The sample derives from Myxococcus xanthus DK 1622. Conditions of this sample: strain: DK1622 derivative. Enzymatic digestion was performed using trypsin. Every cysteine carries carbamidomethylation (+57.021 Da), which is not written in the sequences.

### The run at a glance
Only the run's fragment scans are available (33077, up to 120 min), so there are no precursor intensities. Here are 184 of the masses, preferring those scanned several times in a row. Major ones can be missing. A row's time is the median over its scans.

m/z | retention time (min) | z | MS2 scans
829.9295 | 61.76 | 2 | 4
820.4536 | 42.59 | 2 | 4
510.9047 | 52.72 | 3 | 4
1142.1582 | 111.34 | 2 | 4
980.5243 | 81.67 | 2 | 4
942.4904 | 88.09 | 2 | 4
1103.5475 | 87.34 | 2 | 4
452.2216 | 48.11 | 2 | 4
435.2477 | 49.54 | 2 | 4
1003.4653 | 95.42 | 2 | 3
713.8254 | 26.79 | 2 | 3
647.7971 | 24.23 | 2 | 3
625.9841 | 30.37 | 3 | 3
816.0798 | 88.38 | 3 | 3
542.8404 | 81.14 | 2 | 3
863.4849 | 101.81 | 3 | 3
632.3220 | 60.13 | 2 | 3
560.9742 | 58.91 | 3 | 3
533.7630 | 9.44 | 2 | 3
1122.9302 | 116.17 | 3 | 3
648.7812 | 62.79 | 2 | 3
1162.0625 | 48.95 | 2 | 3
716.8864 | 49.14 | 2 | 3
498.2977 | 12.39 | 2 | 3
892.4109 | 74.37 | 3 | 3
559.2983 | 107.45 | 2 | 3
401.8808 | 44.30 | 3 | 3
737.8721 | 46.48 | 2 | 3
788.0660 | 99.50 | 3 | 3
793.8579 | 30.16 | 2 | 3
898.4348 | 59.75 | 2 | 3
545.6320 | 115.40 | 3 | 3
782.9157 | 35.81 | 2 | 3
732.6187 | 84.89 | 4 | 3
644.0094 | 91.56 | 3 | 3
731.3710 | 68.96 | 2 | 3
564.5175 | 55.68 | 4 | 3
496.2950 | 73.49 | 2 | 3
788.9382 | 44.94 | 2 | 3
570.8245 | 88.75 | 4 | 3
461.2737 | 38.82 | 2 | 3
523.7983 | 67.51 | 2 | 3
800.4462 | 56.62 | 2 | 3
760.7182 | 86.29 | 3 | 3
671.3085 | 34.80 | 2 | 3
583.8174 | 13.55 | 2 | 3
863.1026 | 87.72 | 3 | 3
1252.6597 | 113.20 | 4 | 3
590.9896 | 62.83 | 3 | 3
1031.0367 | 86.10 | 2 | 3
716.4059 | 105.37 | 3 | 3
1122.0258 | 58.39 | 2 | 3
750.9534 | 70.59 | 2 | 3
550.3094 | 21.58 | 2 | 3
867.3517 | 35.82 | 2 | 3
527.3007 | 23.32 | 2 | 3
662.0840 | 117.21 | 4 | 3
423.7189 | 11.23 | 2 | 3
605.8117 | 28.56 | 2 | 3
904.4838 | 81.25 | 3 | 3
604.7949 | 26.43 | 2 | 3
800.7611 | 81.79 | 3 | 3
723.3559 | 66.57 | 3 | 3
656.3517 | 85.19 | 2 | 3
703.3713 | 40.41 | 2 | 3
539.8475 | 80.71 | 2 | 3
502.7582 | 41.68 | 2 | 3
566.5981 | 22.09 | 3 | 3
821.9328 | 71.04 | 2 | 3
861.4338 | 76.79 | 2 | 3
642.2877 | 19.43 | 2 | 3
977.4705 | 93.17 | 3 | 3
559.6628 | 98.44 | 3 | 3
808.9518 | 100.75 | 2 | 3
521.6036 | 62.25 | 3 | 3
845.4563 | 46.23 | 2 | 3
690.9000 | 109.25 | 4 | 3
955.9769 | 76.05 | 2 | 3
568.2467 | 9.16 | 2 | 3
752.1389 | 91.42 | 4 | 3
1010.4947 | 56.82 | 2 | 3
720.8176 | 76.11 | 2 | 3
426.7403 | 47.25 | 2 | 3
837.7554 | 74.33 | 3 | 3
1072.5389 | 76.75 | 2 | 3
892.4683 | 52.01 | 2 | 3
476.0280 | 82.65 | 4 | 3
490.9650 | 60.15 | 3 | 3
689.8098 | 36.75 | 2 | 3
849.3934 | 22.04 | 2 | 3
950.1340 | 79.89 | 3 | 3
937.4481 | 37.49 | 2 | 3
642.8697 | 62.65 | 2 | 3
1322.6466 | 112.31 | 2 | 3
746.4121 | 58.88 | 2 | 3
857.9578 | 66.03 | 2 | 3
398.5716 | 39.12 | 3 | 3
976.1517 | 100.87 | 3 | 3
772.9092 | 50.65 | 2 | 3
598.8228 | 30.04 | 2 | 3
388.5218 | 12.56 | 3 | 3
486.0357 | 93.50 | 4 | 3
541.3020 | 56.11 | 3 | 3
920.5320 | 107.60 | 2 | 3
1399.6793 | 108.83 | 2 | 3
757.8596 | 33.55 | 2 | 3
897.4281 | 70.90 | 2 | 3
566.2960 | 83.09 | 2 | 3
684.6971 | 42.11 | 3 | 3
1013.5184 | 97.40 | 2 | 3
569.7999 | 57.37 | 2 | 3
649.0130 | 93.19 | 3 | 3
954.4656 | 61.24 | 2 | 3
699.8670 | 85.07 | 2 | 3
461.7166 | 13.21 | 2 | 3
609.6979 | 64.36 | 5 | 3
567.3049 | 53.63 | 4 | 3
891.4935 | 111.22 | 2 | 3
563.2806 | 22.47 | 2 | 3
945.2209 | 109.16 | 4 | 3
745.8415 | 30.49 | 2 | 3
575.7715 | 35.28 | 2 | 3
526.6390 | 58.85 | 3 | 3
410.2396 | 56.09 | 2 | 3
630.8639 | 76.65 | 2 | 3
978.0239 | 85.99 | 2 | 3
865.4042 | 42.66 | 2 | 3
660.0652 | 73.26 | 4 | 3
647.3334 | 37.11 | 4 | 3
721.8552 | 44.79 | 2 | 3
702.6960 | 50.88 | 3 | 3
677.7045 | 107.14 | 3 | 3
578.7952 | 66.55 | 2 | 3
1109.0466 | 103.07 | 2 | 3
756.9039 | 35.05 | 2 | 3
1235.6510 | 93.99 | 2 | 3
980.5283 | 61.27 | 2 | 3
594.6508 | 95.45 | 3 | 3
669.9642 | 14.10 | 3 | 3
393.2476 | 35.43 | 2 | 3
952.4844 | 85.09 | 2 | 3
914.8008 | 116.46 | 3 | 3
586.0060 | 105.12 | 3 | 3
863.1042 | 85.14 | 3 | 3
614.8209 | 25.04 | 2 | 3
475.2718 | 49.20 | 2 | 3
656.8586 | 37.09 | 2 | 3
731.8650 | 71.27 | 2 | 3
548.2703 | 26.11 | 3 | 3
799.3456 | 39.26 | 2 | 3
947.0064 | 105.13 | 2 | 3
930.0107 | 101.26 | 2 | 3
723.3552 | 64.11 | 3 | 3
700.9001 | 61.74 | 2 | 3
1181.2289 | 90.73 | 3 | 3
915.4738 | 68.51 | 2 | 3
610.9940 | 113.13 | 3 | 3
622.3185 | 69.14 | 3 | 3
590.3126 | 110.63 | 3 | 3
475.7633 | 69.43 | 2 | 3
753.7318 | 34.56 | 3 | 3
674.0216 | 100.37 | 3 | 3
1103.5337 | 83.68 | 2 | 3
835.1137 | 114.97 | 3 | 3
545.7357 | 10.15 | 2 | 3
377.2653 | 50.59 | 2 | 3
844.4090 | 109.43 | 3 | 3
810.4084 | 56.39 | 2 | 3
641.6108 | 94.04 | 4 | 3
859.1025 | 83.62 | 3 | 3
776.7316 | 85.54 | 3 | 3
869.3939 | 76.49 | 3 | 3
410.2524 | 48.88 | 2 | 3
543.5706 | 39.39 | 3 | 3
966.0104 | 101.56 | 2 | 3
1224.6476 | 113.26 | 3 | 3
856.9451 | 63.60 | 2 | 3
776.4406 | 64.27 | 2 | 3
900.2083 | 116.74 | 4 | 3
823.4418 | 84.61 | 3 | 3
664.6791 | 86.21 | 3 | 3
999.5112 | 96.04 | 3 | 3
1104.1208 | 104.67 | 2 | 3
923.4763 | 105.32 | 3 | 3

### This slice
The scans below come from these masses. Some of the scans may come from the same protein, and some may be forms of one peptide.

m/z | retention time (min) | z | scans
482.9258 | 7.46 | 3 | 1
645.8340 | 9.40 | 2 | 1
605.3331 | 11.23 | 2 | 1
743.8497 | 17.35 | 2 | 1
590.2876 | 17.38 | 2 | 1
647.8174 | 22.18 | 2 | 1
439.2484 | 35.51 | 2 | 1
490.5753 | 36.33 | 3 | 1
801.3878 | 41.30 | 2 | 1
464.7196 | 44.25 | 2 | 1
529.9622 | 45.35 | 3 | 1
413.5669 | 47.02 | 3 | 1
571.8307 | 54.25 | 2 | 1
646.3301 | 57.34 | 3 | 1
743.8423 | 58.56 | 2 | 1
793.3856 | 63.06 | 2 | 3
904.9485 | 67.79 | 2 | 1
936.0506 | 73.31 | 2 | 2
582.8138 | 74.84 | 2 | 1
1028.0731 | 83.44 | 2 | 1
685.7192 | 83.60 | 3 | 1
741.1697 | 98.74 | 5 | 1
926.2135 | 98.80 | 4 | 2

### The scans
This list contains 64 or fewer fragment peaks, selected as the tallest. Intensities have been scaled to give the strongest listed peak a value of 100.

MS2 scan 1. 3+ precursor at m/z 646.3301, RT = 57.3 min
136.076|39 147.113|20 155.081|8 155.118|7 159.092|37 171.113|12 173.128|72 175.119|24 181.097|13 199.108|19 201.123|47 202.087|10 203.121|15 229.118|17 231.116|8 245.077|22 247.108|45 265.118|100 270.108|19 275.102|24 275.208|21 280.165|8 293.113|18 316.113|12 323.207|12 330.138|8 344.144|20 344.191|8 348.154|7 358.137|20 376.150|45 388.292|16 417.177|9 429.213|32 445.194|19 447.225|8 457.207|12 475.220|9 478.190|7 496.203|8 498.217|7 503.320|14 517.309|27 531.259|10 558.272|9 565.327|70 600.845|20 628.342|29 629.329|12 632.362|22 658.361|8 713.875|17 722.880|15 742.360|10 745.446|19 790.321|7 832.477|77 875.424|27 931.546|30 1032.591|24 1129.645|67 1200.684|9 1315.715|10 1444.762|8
Peak labels:
147.113 y1 +K
275.208 y2 +K
388.292 y3 +I
503.320 y4 +D
632.362 y5 +E
745.446 y6 +L
832.477 y7 +S
931.546 y8 +V
1032.591 y9 +T
1129.645 y10 +P
565.327 y10++
1200.684 y11 +A
600.845 y11++
1315.715 y12 +D
658.361 y12++
1444.762 y13 +E
722.880 y13++
293.113 b2 +EY
713.875 y13-H2O++
275.102 b2-H2O
376.150 b3-H2O
475.220 b4-H2O
790.321 b7-H2O
265.118 a2
171.113 int(PT-CO)
173.128 int(TV-CO)
181.097 int(PT-H2O)
199.108 int(PT)
201.123 int(TV)
229.118 int(VE)
245.077 int(ED)
316.113 int(EDA)
344.144 int(VED)
445.194 int(TVED)
136.076 imm(Y)
Match: EYTVEDAPTVSLEDIKK
How sure: 99%
Could also be: none in contention

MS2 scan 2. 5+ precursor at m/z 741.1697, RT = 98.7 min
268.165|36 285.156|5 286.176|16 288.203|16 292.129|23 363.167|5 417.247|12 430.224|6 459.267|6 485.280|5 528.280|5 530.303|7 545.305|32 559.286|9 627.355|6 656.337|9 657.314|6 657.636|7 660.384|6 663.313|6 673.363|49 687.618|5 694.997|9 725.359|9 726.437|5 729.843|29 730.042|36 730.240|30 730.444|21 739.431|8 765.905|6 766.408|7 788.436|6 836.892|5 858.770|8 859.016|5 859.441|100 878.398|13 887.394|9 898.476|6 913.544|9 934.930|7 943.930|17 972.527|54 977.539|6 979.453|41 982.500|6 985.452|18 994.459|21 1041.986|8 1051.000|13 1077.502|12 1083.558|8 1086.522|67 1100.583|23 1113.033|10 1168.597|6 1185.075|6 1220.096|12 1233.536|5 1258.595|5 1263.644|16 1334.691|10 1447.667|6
Peak labels:
288.203 y2 +LR
417.247 y3 +E
545.305 y4 +Q
673.363 y5 +Q
859.441 y6 +W
430.224 y6++
972.527 y7 +L
1100.583 y8 +Q
1263.644 y9 +Y
1334.691 y10 +A
765.905 y12++ +PV
286.176 b3 +TLA
1447.667 b14
836.892 b17++ +PGA
994.459 b20++ +PMS
663.313 b20+++
1051.000 b21++ +L
1086.522 b22++ +A
1220.096 b25++ +PVA
528.280 y4-NH3
656.337 y5-NH3
1083.558 y8-NH3
268.165 b3-H2O
985.452 b20-H2O++
1041.986 b21-H2O++
292.129 int(YQ)
363.167 int(AYQ)
559.286 int(PVAYQ)
766.408 y12++ M+1
Match: TLAMDAVQQAHSGHPGAPMSLAPVAYQLWQQELR
How sure: 90%
Could also be: none in contention

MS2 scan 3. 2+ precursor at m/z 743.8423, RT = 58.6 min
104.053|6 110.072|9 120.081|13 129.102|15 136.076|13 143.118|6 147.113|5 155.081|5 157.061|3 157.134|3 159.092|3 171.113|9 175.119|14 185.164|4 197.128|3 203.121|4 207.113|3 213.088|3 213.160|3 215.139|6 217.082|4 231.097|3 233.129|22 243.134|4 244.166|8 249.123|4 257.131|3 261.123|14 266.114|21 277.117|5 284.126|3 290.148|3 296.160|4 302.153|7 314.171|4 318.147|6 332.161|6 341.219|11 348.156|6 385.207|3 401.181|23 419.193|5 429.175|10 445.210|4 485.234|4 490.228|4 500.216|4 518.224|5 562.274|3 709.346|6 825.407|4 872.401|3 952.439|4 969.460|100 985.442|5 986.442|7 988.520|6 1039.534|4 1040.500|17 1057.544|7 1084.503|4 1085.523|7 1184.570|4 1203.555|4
Peak labels:
175.119 y1 +R
562.274 y4 +QMQ
709.346 y5 +F
872.401 y6 +Y
969.460 y7 +P
485.234 y7++
1040.500 y8 +A
1203.555 y9 +Y
284.126 b3 +EGP
518.224 b5 +YA
952.439 y7-NH3
266.114 b3-H2O
429.175 b4-H2O
500.216 b5-H2O
490.228 a5
155.081 int(GP)
233.129 int(PY-CO)
261.123 int(PY)
318.147 int(GPY)
332.161 int(PYA)
104.053 imm(M)
120.081 imm(F)
136.076 imm(Y)
Match: EGPYAPYFQMQR
How sure: 99%
Could also be: none in contention

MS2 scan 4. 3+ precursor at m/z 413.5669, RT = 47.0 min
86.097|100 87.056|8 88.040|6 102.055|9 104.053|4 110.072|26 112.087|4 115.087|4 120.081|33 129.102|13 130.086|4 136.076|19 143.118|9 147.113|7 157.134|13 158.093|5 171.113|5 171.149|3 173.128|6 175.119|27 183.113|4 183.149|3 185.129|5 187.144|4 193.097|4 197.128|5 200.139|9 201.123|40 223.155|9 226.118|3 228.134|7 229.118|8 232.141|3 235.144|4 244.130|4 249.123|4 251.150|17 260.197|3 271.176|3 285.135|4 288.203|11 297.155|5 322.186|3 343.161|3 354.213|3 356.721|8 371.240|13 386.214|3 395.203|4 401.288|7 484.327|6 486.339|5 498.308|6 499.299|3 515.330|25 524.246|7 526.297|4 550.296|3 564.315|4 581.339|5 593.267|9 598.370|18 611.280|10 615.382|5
Peak labels:
175.119 y1 +R
288.203 y2 +L
401.288 y3 +L
515.330 y4 +N
251.150 b2 +HL
395.203 b4 +SG
524.246 b5 +E
611.280 b6 +S
158.093 y1-NH3
271.176 y2-NH3
498.308 y4-NH3
593.267 b6-H2O
223.155 a2
173.128 int(LS-CO)
183.113 int(LS-H2O)
200.139 int(LN-CO)
201.123 int(LS)
228.134 int(LN)
86.097 imm(L/I)
87.056 imm(N)
102.055 imm(E)
110.072 imm(H)
112.087 imm(R-NH3)
Match: HLSGESLNLLR
How sure: 99%
Could also be: none in contention
Probable co-eluting peptide: DLNLPVR/2 at m/z 413.74, with b2 229.118, b3 343.161, y3 371.240, y4 484.327, y5 598.370

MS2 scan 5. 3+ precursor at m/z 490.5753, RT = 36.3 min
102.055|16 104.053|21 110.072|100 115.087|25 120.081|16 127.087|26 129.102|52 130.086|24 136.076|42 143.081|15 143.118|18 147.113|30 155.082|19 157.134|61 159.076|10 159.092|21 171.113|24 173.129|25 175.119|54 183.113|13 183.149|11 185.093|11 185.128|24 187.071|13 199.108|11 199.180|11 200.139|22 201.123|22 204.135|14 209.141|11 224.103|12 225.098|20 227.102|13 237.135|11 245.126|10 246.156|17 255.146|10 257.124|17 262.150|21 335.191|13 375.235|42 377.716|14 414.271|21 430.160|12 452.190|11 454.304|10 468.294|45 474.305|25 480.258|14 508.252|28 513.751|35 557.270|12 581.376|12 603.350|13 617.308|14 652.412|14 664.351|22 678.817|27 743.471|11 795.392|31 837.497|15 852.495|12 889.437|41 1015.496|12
Peak labels:
175.119 y1 +R
262.150 y2 +S
375.235 y3 +I
474.305 y4 +V
603.350 y5 +E
889.437 y8 +GND
513.751 y9++ +H
557.270 y10++ +S
678.817 y12++ +GW
171.113 b2 +LG
245.126 y2-NH3
143.118 a2
102.055 imm(E)
110.072 imm(H)
159.092 imm(W)
Match: LGWSHGNDEVISR
How sure: 99%
Could also be: none in contention

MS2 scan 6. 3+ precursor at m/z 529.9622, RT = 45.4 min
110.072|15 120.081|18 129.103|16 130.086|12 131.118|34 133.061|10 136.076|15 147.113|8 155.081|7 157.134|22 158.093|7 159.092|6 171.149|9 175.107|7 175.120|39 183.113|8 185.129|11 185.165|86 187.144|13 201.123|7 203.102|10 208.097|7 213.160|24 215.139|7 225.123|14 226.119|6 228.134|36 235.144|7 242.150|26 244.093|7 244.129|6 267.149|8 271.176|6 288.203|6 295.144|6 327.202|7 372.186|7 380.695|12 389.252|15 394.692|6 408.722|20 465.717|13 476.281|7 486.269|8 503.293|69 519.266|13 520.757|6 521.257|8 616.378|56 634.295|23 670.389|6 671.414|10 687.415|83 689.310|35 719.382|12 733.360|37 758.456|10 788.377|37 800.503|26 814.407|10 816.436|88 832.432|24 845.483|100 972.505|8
Peak labels:
175.120 y1 +R
288.203 y2 +I
389.252 y3 +T
503.293 y4 +N
616.378 y5 +I
687.415 y6 +A
800.503 y7 +L
203.102 b2 +TT
689.310 b6
788.377 b7 +V
394.692 b7++
972.505 b9 +LA
158.093 y1-NH3
271.176 y2-NH3
486.269 y4-NH3
670.389 y6-NH3
175.107 a2
372.186 int(DKQ)
Match: TTDKQDVLAINTIR
How sure: 99%
Could also be: none in contention

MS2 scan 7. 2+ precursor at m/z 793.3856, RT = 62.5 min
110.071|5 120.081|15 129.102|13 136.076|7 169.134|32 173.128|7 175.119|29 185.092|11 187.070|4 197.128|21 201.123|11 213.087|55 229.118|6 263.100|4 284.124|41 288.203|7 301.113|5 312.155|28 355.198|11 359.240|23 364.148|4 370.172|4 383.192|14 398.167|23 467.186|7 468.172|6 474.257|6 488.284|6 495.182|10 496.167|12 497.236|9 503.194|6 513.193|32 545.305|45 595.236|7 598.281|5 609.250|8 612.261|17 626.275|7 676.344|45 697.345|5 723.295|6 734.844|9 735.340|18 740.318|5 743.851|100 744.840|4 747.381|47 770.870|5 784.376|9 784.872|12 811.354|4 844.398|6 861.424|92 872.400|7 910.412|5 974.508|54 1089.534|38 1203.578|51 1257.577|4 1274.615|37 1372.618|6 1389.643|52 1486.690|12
Peak labels:
175.119 y1 +R
288.203 y2 +L
359.240 y3 +A
488.284 y4 +E
545.305 y5 +G
676.344 y6 +M
747.381 y7 +A
861.424 y8 +N
974.508 y9 +L
1089.534 y10 +D
1203.578 y11 +N
1274.615 y12 +A
1389.643 y13 +D
1486.690 y14 +P
743.851 y14++
197.128 b2 +VP
312.155 b3 +D
383.192 b4 +A
497.236 b5 +N
612.261 b6 +D
844.398 y8-NH3
1372.618 y13-NH3
734.844 y14-H2O++
735.340 y14-NH3++
595.236 b6-NH3
169.134 a2
355.198 a4
784.376 precursor-H2O++
784.872 precursor-NH3++
185.092 int(PD-CO)
187.070 int(DA)
201.123 int(DL-CO)
213.087 int(PD)
229.118 int(DL)
284.124 int(PDA)
301.113 int(DAN)
398.167 int(PDAN)
513.193 int(PDAND)
626.275 int(PDANDL)
Match: VPDANDLNAMGEALR
How sure: 99%
Could also be: none in contention

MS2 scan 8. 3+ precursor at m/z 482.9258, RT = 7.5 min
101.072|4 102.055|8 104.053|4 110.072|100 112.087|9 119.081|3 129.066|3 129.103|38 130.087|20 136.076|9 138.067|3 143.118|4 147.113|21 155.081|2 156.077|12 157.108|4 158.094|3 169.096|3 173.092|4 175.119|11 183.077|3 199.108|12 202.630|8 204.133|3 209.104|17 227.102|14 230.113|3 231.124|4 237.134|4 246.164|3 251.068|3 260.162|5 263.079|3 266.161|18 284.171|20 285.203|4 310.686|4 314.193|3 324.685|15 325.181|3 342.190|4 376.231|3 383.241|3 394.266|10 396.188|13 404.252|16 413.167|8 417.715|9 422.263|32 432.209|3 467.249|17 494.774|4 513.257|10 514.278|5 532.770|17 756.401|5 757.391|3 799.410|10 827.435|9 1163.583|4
Peak labels:
147.113 y1 +K
284.171 y2 +H
383.241 y3 +V
514.278 y4 +M
799.410 y7 +ADV
513.257 y9++ +PE
285.203 b2 +RK
422.263 b3 +H
260.162 b4++ +P
324.685 b5++ +E
417.715 b7++ +AD
467.249 b8++ +V
532.770 b9++ +M
129.103 y1-H2O
130.087 y1-NH3
266.161 y2-H2O
404.252 b3-H2O
202.630 b3-H2O++
394.266 a3
199.108 int(PE-CO)
227.102 int(PE)
237.134 int(VH)
413.167 int(PEAD)
102.055 imm(E)
104.053 imm(M)
110.072 imm(H)
112.087 imm(R-NH3)
Match: RKHPEADVMVHK
How sure: 99%
Could also be: none in contention

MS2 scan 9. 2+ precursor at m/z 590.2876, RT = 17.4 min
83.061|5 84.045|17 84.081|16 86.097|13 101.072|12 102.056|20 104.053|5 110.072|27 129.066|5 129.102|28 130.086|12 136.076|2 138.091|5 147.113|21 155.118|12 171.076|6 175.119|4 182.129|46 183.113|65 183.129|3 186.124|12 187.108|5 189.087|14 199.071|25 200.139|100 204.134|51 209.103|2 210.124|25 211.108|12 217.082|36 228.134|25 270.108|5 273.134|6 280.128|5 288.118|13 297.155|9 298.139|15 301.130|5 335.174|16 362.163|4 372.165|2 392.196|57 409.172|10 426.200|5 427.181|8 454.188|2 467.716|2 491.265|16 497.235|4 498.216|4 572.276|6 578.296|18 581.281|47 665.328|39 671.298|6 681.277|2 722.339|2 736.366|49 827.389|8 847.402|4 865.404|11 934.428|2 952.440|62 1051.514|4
Peak labels:
147.113 y1 +K
204.134 y2 +G
335.174 y3 +M
392.196 y4 +G
491.265 y5 +V
578.296 y6 +S
665.328 y7 +S
736.366 y8 +A
865.404 y9 +E
952.440 y10 +S
1051.514 y11 +V
228.134 b2 +QV
129.102 y1-H2O
130.086 y1-NH3
186.124 y2-H2O
187.108 y2-NH3
847.402 y9-H2O
934.428 y10-H2O
467.716 y10-H2O++
210.124 b2-H2O
211.108 b2-NH3
297.155 b3-H2O
298.139 b3-NH3
426.200 b4-H2O
427.181 b4-NH3
497.235 b5-H2O
498.216 b5-NH3
671.298 b7-H2O
827.389 b9-H2O
101.072 a1
200.139 a2
581.281 precursor-H2O++
189.087 int(SE-CO)
199.071 int(SE-H2O)
217.082 int(SE)
270.108 int(SEA-H2O)
288.118 int(SEA)
84.045 imm(E-H2O)
84.081 imm(K-NH3)
102.056 imm(E)
104.053 imm(M)
Match: QVSEASSVGMGK
How sure: 99%
Could also be: none in contention

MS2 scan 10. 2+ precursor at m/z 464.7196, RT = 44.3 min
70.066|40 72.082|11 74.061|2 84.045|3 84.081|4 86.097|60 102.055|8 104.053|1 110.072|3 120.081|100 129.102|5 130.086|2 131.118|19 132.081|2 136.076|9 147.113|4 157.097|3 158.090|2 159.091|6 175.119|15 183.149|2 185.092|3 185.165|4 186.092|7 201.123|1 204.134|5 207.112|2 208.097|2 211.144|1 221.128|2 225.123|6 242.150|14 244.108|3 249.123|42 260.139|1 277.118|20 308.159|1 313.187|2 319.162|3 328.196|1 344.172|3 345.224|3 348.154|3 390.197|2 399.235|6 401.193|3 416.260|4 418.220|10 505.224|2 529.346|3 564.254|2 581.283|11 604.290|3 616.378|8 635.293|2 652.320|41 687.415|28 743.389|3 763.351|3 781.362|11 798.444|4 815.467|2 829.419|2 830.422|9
Peak labels:
175.119 y1 +R
418.220 y3 +GW
581.283 y4 +Y
652.320 y5 +A
781.362 y6 +E
277.118 b2 +FE
348.154 b3 +A
158.090 y1-NH3
344.172 y2-NH3
401.193 y3-NH3
564.254 y4-NH3
635.293 y5-NH3
763.351 y6-H2O
249.123 a2
244.108 int(GW)
84.045 imm(E-H2O)
102.055 imm(E)
120.081 imm(F)
136.076 imm(Y)
159.091 imm(W)
Match: FEAYGWR
How sure: 99%
Could also be: none in contention
Probable co-eluting peptide: LQASLAGLR/2 at m/z 464.78, with b2 242.150, b3 313.187, y3 345.224, y4 416.260, y5 529.346, y6 616.378, y7 687.415, y8 815.467

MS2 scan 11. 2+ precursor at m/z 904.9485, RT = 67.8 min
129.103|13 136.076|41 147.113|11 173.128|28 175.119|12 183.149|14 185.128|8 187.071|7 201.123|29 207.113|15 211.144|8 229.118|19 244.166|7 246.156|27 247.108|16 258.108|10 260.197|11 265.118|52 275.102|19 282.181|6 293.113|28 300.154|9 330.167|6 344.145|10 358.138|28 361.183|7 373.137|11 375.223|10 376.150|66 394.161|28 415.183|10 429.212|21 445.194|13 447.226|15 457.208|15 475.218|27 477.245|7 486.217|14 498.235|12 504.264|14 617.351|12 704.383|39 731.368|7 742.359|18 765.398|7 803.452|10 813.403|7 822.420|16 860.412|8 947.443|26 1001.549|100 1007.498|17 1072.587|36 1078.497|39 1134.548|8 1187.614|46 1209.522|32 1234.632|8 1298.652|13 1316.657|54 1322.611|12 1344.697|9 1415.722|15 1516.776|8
Compared with scan 1, the neutral mass is about 128.09 Da lighter. Shared peaks include that scan's b2 and y1. Moved by the same mass: scan 1's y5 to 504.264 (y4 here), y6 to 617.351 (y5 here), y7 to 704.383 (y6 here), y8 to 803.452 (y7 here), y10 to 1001.549 (y9 here).
Peak labels:
147.113 y1 +K
260.197 y2 +I
375.223 y3 +D
504.264 y4 +E
617.351 y5 +L
704.383 y6 +S
803.452 y7 +V
1001.549 y9 +PT
1072.587 y10 +A
1187.614 y11 +D
1316.657 y12 +E
1415.722 y13 +V
1516.776 y14 +T
293.113 b2 +EY
394.161 b3 +T
129.103 y1-H2O
1298.652 y12-H2O
275.102 b2-H2O
376.150 b3-H2O
475.218 b4-H2O
265.118 a2
173.128 int(TV-CO)
187.071 int(DA)
201.123 int(TV)
229.118 int(VE)
330.167 int(TVE)
344.145 int(VED)
415.183 int(VEDA)
445.194 int(TVED)
136.076 imm(Y)
Match: EYTVEDAPTVSLEDIK
How sure: 90%
Could also be: none in contention

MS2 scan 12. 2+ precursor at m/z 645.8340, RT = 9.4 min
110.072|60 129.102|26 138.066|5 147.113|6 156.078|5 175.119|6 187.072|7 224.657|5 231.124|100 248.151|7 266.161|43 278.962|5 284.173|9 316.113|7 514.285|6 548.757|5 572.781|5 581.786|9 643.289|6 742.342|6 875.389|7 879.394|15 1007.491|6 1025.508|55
Relative to scan 8, the neutral mass is about 156.10 Da lighter. Shared peaks include that scan's y1, y2 and y4. Shifted by that mass: that scan's b3 to 266.161 (b2 here).
Peak labels:
147.113 y1 +K
284.173 y2 +H
514.285 y4 +MV
1025.508 y9
581.786 y10++ +H
266.161 b2 +KH
1007.491 b9
572.781 b10++ +H
129.102 y1-H2O
248.151 b2-H2O
187.072 int(AD)
316.113 int(EAD)
110.072 imm(H)
Match: KHPEADVMVHK
How sure: 99%
Could also be: none in contention

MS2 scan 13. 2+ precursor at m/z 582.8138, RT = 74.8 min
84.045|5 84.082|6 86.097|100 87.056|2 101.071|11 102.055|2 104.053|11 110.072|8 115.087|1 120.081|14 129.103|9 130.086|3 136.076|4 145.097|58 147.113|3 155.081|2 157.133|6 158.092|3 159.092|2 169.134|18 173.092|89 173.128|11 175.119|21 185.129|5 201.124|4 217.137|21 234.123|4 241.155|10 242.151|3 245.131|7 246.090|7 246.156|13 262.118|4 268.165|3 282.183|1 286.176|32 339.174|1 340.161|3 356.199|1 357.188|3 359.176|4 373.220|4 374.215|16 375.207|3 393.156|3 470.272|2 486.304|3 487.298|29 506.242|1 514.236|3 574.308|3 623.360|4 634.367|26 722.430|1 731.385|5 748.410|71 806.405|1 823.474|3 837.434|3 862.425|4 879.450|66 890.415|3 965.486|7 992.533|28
Peak labels:
175.119 y1 +R
246.156 y2 +A
374.215 y3 +Q
487.298 y4 +L
634.367 y5 +F
748.410 y6 +N
879.450 y7 +M
992.533 y8 +L
173.092 b2 +TA
286.176 b3 +L
158.092 y1-NH3
357.188 y3-NH3
470.272 y4-NH3
731.385 y6-NH3
862.425 y7-NH3
155.081 b2-H2O
268.165 b3-H2O
514.236 b5-NH3
145.097 a2
157.133 int(AL-CO)
185.129 int(AL)
217.137 int(LM-CO)
234.123 int(NF-CO)
242.151 int(LQ)
245.131 int(LM)
246.090 int(MN)
262.118 int(NF)
359.176 int(LMN)
393.156 int(MNF)
506.242 int(LMNF)
84.045 imm(Q-NH3)
86.097 imm(L/I)
87.056 imm(N)
101.071 imm(Q)
104.053 imm(M)
120.081 imm(F)
Match: TALMNFLQAR
How sure: 99%
Could also be: none in contention

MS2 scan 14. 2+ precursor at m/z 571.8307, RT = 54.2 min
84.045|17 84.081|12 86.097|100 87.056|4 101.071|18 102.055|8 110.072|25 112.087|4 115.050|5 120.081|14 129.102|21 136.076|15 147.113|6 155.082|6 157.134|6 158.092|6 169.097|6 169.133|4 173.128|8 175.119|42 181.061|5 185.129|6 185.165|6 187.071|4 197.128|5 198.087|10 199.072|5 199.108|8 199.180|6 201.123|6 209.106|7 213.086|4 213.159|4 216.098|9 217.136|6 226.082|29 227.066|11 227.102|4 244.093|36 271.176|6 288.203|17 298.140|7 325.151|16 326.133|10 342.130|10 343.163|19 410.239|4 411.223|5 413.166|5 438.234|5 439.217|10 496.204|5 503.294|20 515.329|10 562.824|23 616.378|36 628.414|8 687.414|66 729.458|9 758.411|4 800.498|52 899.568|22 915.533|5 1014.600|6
Against scan 6, the neutral mass is about 445.22 Da lighter. Shared peaks include that scan's y1, y2, y4, y5, y6 and y7. Shifted by that mass: that scan's b6 to 244.093 (b2 here), b7 to 343.163 (b3 here).
Peak labels:
175.119 y1 +R
288.203 y2 +I
503.294 y4 +NT
616.378 y5 +I
687.414 y6 +A
800.498 y7 +L
899.568 y8 +V
1014.600 y9 +D
244.093 b2 +QD
343.163 b3 +V
158.092 y1-NH3
271.176 y2-NH3
226.082 b2-H2O
227.066 b2-NH3
325.151 b3-H2O
326.133 b3-NH3
438.234 b4-H2O
439.217 b4-NH3
101.071 a1
216.098 a2
562.824 precursor-H2O++
157.134 int(LA-CO)
185.129 int(LA)
185.165 int(VL-CO)
213.159 int(VL)
84.045 imm(Q-NH3)
86.097 imm(L/I)
87.056 imm(N)
112.087 imm(R-NH3)
Match: QDVLAINTIR
How sure: 99%
Could also be: none in contention

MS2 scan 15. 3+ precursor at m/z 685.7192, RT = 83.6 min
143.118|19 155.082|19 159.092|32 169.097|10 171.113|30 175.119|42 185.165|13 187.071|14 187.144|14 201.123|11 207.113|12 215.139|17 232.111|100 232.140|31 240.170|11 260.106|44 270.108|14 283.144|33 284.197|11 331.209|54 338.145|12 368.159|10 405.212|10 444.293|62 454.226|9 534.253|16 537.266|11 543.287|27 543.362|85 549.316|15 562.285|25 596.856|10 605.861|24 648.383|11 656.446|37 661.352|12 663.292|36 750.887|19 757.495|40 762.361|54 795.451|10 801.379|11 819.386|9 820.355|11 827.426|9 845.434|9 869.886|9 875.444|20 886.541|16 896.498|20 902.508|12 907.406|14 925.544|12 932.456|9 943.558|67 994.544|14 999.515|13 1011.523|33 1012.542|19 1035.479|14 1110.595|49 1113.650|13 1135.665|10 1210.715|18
Peak labels:
175.119 y1 +R
232.140 y2 +G
331.209 y3 +V
444.293 y4 +L
543.362 y5 +V
656.446 y6 +L
757.495 y7 +T
886.541 y8 +E
943.558 y9 +G
1210.715 y12 +PGI
605.861 y12++
171.113 b2 +VA
284.197 b3 +L
845.434 b9
999.515 b11 +PG
925.544 y9-H2O
596.856 y12-H2O++
827.426 b9-H2O
143.118 a2
155.082 int(PG)
187.071 int(GE)
187.144 int(LT-CO)
215.139 int(LT)
454.226 int(PGIGE)
Match: VALTGNTTSPGIGETLVLVGR
How sure: 99%
Could also be: none in contention

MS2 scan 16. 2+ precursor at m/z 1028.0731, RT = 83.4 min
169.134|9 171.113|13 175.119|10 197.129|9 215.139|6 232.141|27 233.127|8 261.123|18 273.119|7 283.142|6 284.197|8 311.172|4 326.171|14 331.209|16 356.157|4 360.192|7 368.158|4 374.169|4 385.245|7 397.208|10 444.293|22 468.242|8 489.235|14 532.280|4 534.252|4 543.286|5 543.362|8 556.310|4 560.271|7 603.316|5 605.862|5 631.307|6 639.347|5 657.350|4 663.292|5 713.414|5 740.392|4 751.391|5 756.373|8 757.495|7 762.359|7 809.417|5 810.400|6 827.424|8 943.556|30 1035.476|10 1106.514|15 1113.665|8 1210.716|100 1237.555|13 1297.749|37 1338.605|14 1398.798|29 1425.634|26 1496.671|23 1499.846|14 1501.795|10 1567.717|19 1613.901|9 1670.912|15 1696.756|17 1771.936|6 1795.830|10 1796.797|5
The same neutral mass as scan 15, in a different charge state and at about the same time. Shared peaks include that scan's y2, y3, y4, y5, y7, y9, y12 and y12++.
Peak labels:
175.119 y1 +R
232.141 y2 +G
331.209 y3 +V
444.293 y4 +L
543.362 y5 +V
757.495 y7 +TL
943.556 y9 +GE
1113.665 y11 +GI
1210.716 y12 +P
605.862 y12++
1297.749 y13 +S
1398.798 y14 +T
1499.846 y15 +T
1613.901 y16 +N
1670.912 y17 +G
171.113 b2 +VA
284.197 b3 +L
385.245 b4 +T
556.310 b6 +GN
639.347 b7-H2O
740.392 b8-H2O
827.424 b9-H2O
197.129 int(LT-H2O)
215.139 int(LT)
273.119 int(TGN)
374.169 int(TGNT)
Match: VALTGNTTSPGIGETLVLVGR
How sure: 99%
Could also be: none in contention
Probable co-eluting peptide: YPVEAASTMACIVEETER/2 at m/z 1028.47, with b2 261.123, b3 360.192, b4 489.235, y4 534.252, b5 560.271, b6 631.307, y5 663.292, y6 762.359, y8 1035.476, y9 1106.514, y10 1237.555, y11 1338.605, y12 1425.634, y13 1496.671, y14 1567.717, y15 1696.756, y16 1795.830

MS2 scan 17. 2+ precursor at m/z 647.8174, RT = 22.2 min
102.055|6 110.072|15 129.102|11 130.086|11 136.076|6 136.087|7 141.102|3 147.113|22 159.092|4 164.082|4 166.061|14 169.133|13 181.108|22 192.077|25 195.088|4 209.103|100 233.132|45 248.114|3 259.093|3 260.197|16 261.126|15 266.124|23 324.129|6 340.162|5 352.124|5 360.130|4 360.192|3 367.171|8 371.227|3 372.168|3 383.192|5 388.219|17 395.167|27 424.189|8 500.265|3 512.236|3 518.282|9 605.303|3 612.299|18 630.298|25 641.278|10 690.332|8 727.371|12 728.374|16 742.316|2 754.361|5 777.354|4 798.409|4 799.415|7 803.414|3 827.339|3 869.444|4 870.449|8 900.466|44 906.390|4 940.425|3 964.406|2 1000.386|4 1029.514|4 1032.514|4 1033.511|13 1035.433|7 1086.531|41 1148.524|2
Peak labels:
147.113 y1 +K
260.197 y2 +I
518.282 y4 +EE
690.332 y6 +GD
803.414 y7 +L
900.466 y8 +P
1029.514 y9 +E
1086.531 y10 +G
612.299 y11++ +H
209.103 b2 +AH
266.124 b3 +G
395.167 b4 +E
605.303 b6 +PL
777.354 b8 +GD
906.390 b9 +E
1035.433 b10 +E
1148.524 b11 +I
129.102 y1-H2O
130.086 y1-NH3
371.227 y3-H2O
248.114 b3-H2O
181.108 a2
367.171 a4
195.088 int(HG)
259.093 int(EE)
324.129 int(HGE)
383.192 int(PLGD)
512.236 int(PLGDE)
641.278 int(PLGDEE)
102.055 imm(E)
110.072 imm(H)
Match: AHGEPLGDEEIK
How sure: 99%
Could also be: none in contention
Probable co-eluting peptide: M[+15.9949]IYAAPNQPGSK/2 at m/z 646.82, with b2 261.126, y4 388.219, b3 424.189, y7 727.371, y8 798.409, y9 869.444, y10 1032.514

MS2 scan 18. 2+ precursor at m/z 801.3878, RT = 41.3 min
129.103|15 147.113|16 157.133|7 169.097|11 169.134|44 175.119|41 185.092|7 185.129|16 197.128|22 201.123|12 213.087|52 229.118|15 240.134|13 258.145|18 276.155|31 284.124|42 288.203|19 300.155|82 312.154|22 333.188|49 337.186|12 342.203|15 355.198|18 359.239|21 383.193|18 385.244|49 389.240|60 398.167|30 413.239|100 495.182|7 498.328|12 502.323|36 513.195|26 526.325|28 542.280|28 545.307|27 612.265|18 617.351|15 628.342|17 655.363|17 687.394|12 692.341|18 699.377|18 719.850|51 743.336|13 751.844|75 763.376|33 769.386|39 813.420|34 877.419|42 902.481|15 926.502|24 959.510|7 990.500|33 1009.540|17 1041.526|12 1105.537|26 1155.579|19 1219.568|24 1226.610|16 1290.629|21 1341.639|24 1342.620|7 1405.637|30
Compared with scan 7, the neutral mass is about 16.00 Da heavier. The peaks in common include that scan's b2, b3, b4, b6, y1, y2, y3 and y5. Shifted by that mass: scan 7's y6 to 692.341, y7 to 763.376, y8 to 877.419, y9 to 990.500, y10 to 1105.537.
Peak labels:
175.119 y1 +R
288.203 y2 +L
359.239 y3 +A
545.307 y5 +GE
692.341 y6 +M[+15.9949]
763.376 y7 +A
877.419 y8 +N
990.500 y9 +L
1105.537 y10 +D
1219.568 y11 +N
1290.629 y12 +A
1405.637 y13 +D
751.844 y14++ +P
197.128 b2 +VP
312.154 b3 +D
383.193 b4 +A
612.265 b6 +ND
628.342 y6-CH4SO
699.377 y7-CH4SO
813.420 y8-CH4SO
926.502 y9-CH4SO
1041.526 y10-CH4SO
1155.579 y11-CH4SO
1226.610 y12-CH4SO
1341.639 y13-CH4SO
719.850 y14-CH4SO++
743.336 y14-NH3++
169.134 a2
355.198 a4
769.386 precursor-CH4SO++
284.124 int(PDA)
398.167 int(PDAN)
513.195 int(PDAND)
Match: VPDANDLNAM[+15.9949]GEALR
How sure: 90%
Could also be: none in contention

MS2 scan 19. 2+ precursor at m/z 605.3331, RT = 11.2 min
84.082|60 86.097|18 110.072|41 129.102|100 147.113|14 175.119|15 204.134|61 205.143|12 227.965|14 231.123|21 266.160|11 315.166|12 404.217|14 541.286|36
Peak labels:
147.113 y1 +K
204.134 y2 +G
404.217 y4 +AE
541.286 y10++
266.160 b2 +KH
129.102 y1-H2O
315.166 y3-H2O
84.082 imm(K-NH3)
86.097 imm(L/I)
110.072 imm(H)
Match: KHADQLIAEGK
How sure: 99%
Could also be: none in contention

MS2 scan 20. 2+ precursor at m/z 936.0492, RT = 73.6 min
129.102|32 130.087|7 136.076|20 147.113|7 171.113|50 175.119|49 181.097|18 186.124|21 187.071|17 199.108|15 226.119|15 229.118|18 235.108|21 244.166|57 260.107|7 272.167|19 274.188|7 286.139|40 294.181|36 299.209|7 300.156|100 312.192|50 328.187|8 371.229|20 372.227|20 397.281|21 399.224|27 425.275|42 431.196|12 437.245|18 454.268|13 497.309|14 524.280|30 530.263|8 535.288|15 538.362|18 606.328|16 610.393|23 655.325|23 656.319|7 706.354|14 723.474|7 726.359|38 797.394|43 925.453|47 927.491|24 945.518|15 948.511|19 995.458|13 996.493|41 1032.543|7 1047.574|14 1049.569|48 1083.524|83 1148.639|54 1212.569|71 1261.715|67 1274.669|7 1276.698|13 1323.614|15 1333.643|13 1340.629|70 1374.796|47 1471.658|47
Peak labels:
147.113 y1 +K
244.166 y2 +P
372.227 y4 +GA
535.288 y5 +Y
606.328 y6 +A
948.511 y9 +TQI
1049.569 y10 +T
1148.639 y11 +V
1261.715 y12 +I
1374.796 y13 +I
186.124 b2 +GK
497.309 b5 +PTL
610.393 b6 +I
723.474 b7 +I
129.102 y1-H2O
130.087 y1-NH3
1032.543 y10-NH3
226.119 int(GAP)
294.181 int(PTL-H2O)
312.192 int(PTL)
425.275 int(PTLI)
538.362 int(PTLII)
136.076 imm(Y)
Match: GKPTLIIVTTQIAYGAPK
How sure: 90%
Could also be: none in contention
Probable co-eluting peptide: LGEVMQESAQAAMSYVR/2 at m/z 935.44, with b2 171.113, y1 175.119, y2 274.188, b3 300.156, b4 399.224, y4 524.280, b5 530.263, y5 655.325, y6 726.359, y7 797.394, y8 925.453, y9 996.493, y10 1083.524, y11 1212.569, y12 1340.629

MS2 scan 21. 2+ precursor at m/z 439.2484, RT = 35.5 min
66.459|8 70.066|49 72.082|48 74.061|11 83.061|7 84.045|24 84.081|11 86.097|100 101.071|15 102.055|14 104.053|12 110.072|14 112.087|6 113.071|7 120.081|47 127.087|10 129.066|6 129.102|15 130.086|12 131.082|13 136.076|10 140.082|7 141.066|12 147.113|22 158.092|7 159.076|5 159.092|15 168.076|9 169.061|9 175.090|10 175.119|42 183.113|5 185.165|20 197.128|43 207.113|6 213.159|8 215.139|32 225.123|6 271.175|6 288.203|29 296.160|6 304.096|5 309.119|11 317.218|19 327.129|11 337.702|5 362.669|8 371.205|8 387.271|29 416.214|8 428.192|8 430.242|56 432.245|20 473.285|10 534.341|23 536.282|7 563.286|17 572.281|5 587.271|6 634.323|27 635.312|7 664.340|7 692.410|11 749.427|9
Peak labels:
175.119 y1 +R
288.203 y2 +L
387.271 y3 +V
534.341 y4 +F
692.410 y6 +GT
749.427 y7 +G
271.175 y2-NH3
337.702 y6-H2O++
168.076 b2-H2O
169.061 b2-NH3
327.129 b4-NH3
572.281 b6-H2O
101.071 a1
158.092 a2
430.242 precursor-H2O++
131.082 int(GT-CO)
141.066 int(GT-H2O)
159.076 int(GT)
185.165 int(VL-CO)
213.159 int(VL)
72.082 imm(V)
74.061 imm(T)
84.045 imm(Q-NH3)
86.097 imm(L/I)
112.087 imm(R-NH3)
120.081 imm(F)
Match: QGGTFVLR
How sure: 99%
Could also be: none in contention
Probable co-eluting peptide: ELAMDGIK/2 at m/z 438.73, with y1 147.113, y3 317.218, y4 432.245, y5 563.286, y6 634.323

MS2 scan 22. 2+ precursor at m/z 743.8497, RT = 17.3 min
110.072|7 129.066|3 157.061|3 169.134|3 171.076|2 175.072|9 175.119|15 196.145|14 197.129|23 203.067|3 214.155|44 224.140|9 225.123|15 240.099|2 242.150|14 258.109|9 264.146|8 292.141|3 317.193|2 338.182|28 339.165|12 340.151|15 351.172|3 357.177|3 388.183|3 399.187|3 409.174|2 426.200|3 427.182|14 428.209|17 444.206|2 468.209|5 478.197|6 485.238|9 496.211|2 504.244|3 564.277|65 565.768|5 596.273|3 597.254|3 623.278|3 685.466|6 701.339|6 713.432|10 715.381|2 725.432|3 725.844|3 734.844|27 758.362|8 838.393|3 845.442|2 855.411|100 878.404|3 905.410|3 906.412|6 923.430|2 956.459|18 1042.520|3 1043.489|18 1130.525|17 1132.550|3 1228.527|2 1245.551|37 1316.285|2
Peak labels:
175.119 y1 +R
338.182 y2 +Y
564.277 y4 +PE
701.339 y5 +H
758.362 y6 +G
855.411 y7 +P
428.209 y7++
956.459 y8 +T
1043.489 y9 +S
1130.525 y10 +S
565.768 y10++
1245.551 y11 +D
623.278 y11++
242.150 b2 +QL
357.177 b3 +D
444.206 b4 +S
923.430 b9
838.393 y7-NH3
1228.527 y11-NH3
224.140 b2-H2O
225.123 b2-NH3
339.165 b3-H2O
340.151 b3-NH3
426.200 b4-H2O
427.182 b4-NH3
905.410 b9-H2O
214.155 a2
734.844 precursor-H2O++
157.061 int(SS-H2O)
175.072 int(SS)
203.067 int(DS)
292.141 int(PGH)
110.072 imm(H)
Match: QLDSSTPGHPEYR
How sure: 99%
Could also be: none in contention

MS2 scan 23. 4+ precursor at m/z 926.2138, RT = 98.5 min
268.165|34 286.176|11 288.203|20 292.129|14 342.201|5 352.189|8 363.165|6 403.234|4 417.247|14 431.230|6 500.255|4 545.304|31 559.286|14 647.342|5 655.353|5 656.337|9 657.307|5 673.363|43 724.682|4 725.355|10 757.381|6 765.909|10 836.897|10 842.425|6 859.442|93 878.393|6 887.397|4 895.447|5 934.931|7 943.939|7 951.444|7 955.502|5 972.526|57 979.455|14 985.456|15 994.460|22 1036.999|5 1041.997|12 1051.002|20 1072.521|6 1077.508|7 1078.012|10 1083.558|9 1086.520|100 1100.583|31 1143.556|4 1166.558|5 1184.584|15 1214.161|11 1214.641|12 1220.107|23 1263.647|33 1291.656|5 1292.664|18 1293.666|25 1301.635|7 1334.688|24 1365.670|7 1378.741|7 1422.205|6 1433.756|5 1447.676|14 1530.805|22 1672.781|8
Same neutral mass as scan 2, at another charge and at about the same time. Recurring here: scan 2's y4, y5, y6, y7, y8, y9, y10 and y12++.
Peak labels:
288.203 y2 +LR
417.247 y3 +E
545.304 y4 +Q
673.363 y5 +Q
859.442 y6 +W
972.526 y7 +L
1100.583 y8 +Q
1263.647 y9 +Y
1334.688 y10 +A
1433.756 y11 +V
1530.805 y12 +P
765.909 y12++
286.176 b3 +TLA
1166.558 b11
1447.676 b14 +SGH
1672.781 b17 +PGA
836.897 b17++
994.460 b20++ +PMS
1051.002 b21++ +L
1086.520 b22++ +A
724.682 b22+++
1184.584 b24++ +PV
1220.107 b25++ +A
1301.635 b26++ +Y
1365.670 b27++ +Q
1422.205 b28++ +L
655.353 y5-H2O
656.337 y5-NH3
955.502 y7-NH3
1083.558 y8-NH3
268.165 b3-H2O
985.456 b20-H2O++
1041.997 b21-H2O++
1077.508 b22-H2O++
1078.012 b22-NH3++
292.129 int(YQ)
363.165 int(AYQ)
431.230 int(PVAY)
500.255 int(PMSLA)
559.286 int(PVAYQ)
Match: TLAMDAVQQAHSGHPGAPMSLAPVAYQLWQQELR
How sure: 99%
Could also be: none in contention

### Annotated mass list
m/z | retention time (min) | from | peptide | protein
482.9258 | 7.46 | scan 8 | RKHPEADVMVHK | gltX
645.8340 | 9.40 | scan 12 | KHPEADVMVHK | gltX
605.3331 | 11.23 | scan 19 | KHADQLIAEGK | gltX
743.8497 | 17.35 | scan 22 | QLDSSTPGHPEYR | tkt
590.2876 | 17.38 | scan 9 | QVSEASSVGMGK | gltX
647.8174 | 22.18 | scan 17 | AHGEPLGDEEIK | tkt
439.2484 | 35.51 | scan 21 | QGGTFVLR | gltX
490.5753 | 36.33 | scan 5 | LGWSHGNDEVISR | gltX
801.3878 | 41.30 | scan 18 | VPDANDLNAM[+15.9949]GEALR | tkt
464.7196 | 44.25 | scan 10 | FEAYGWR | tkt
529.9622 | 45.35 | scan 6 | TTDKQDVLAINTIR | tkt
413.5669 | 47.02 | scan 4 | HLSGESLNLLR | gltX
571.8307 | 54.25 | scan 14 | QDVLAINTIR | tkt
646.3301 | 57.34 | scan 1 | EYTVEDAPTVSLEDIKK | tkt
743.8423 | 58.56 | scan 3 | EGPYAPYFQMQR | gltX
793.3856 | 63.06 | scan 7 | VPDANDLNAMGEALR | tkt
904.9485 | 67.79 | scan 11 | EYTVEDAPTVSLEDIK | tkt
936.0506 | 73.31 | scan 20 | GKPTLIIVTTQIAYGAPK | tkt
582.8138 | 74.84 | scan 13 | TALMNFLQAR | gltX
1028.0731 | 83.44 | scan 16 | VALTGNTTSPGIGETLVLVGR | gltX
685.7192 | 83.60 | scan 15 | VALTGNTTSPGIGETLVLVGR | gltX
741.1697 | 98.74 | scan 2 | TLAMDAVQQAHSGHPGAPMSLAPVAYQLWQQELR | tkt
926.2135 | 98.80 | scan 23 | TLAMDAVQQAHSGHPGAPMSLAPVAYQLWQQELR | tkt

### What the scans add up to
- Scans 1, 2, 6, 7, 10, 11, 14, 17, 18, 20, 22 and 23: 10 peptides of Transketolase (tkt, Q1CVV7). These scans cover residues 2-49, 89-105, 108-120, 221-227, 231-245, 252-269 and 276-287 of its 687 residues.
- Scans 3, 4, 5, 8, 9, 12, 13, 15, 16, 19 and 21: 10 peptides of Glutamate--tRNA ligase (gltX, Q1D8Y1). These scans cover residues 24-33, 35-42, 77-88, 94-104, 254-265, 281-293, 394-404, 427-438 and 445-465 of its 479 residues.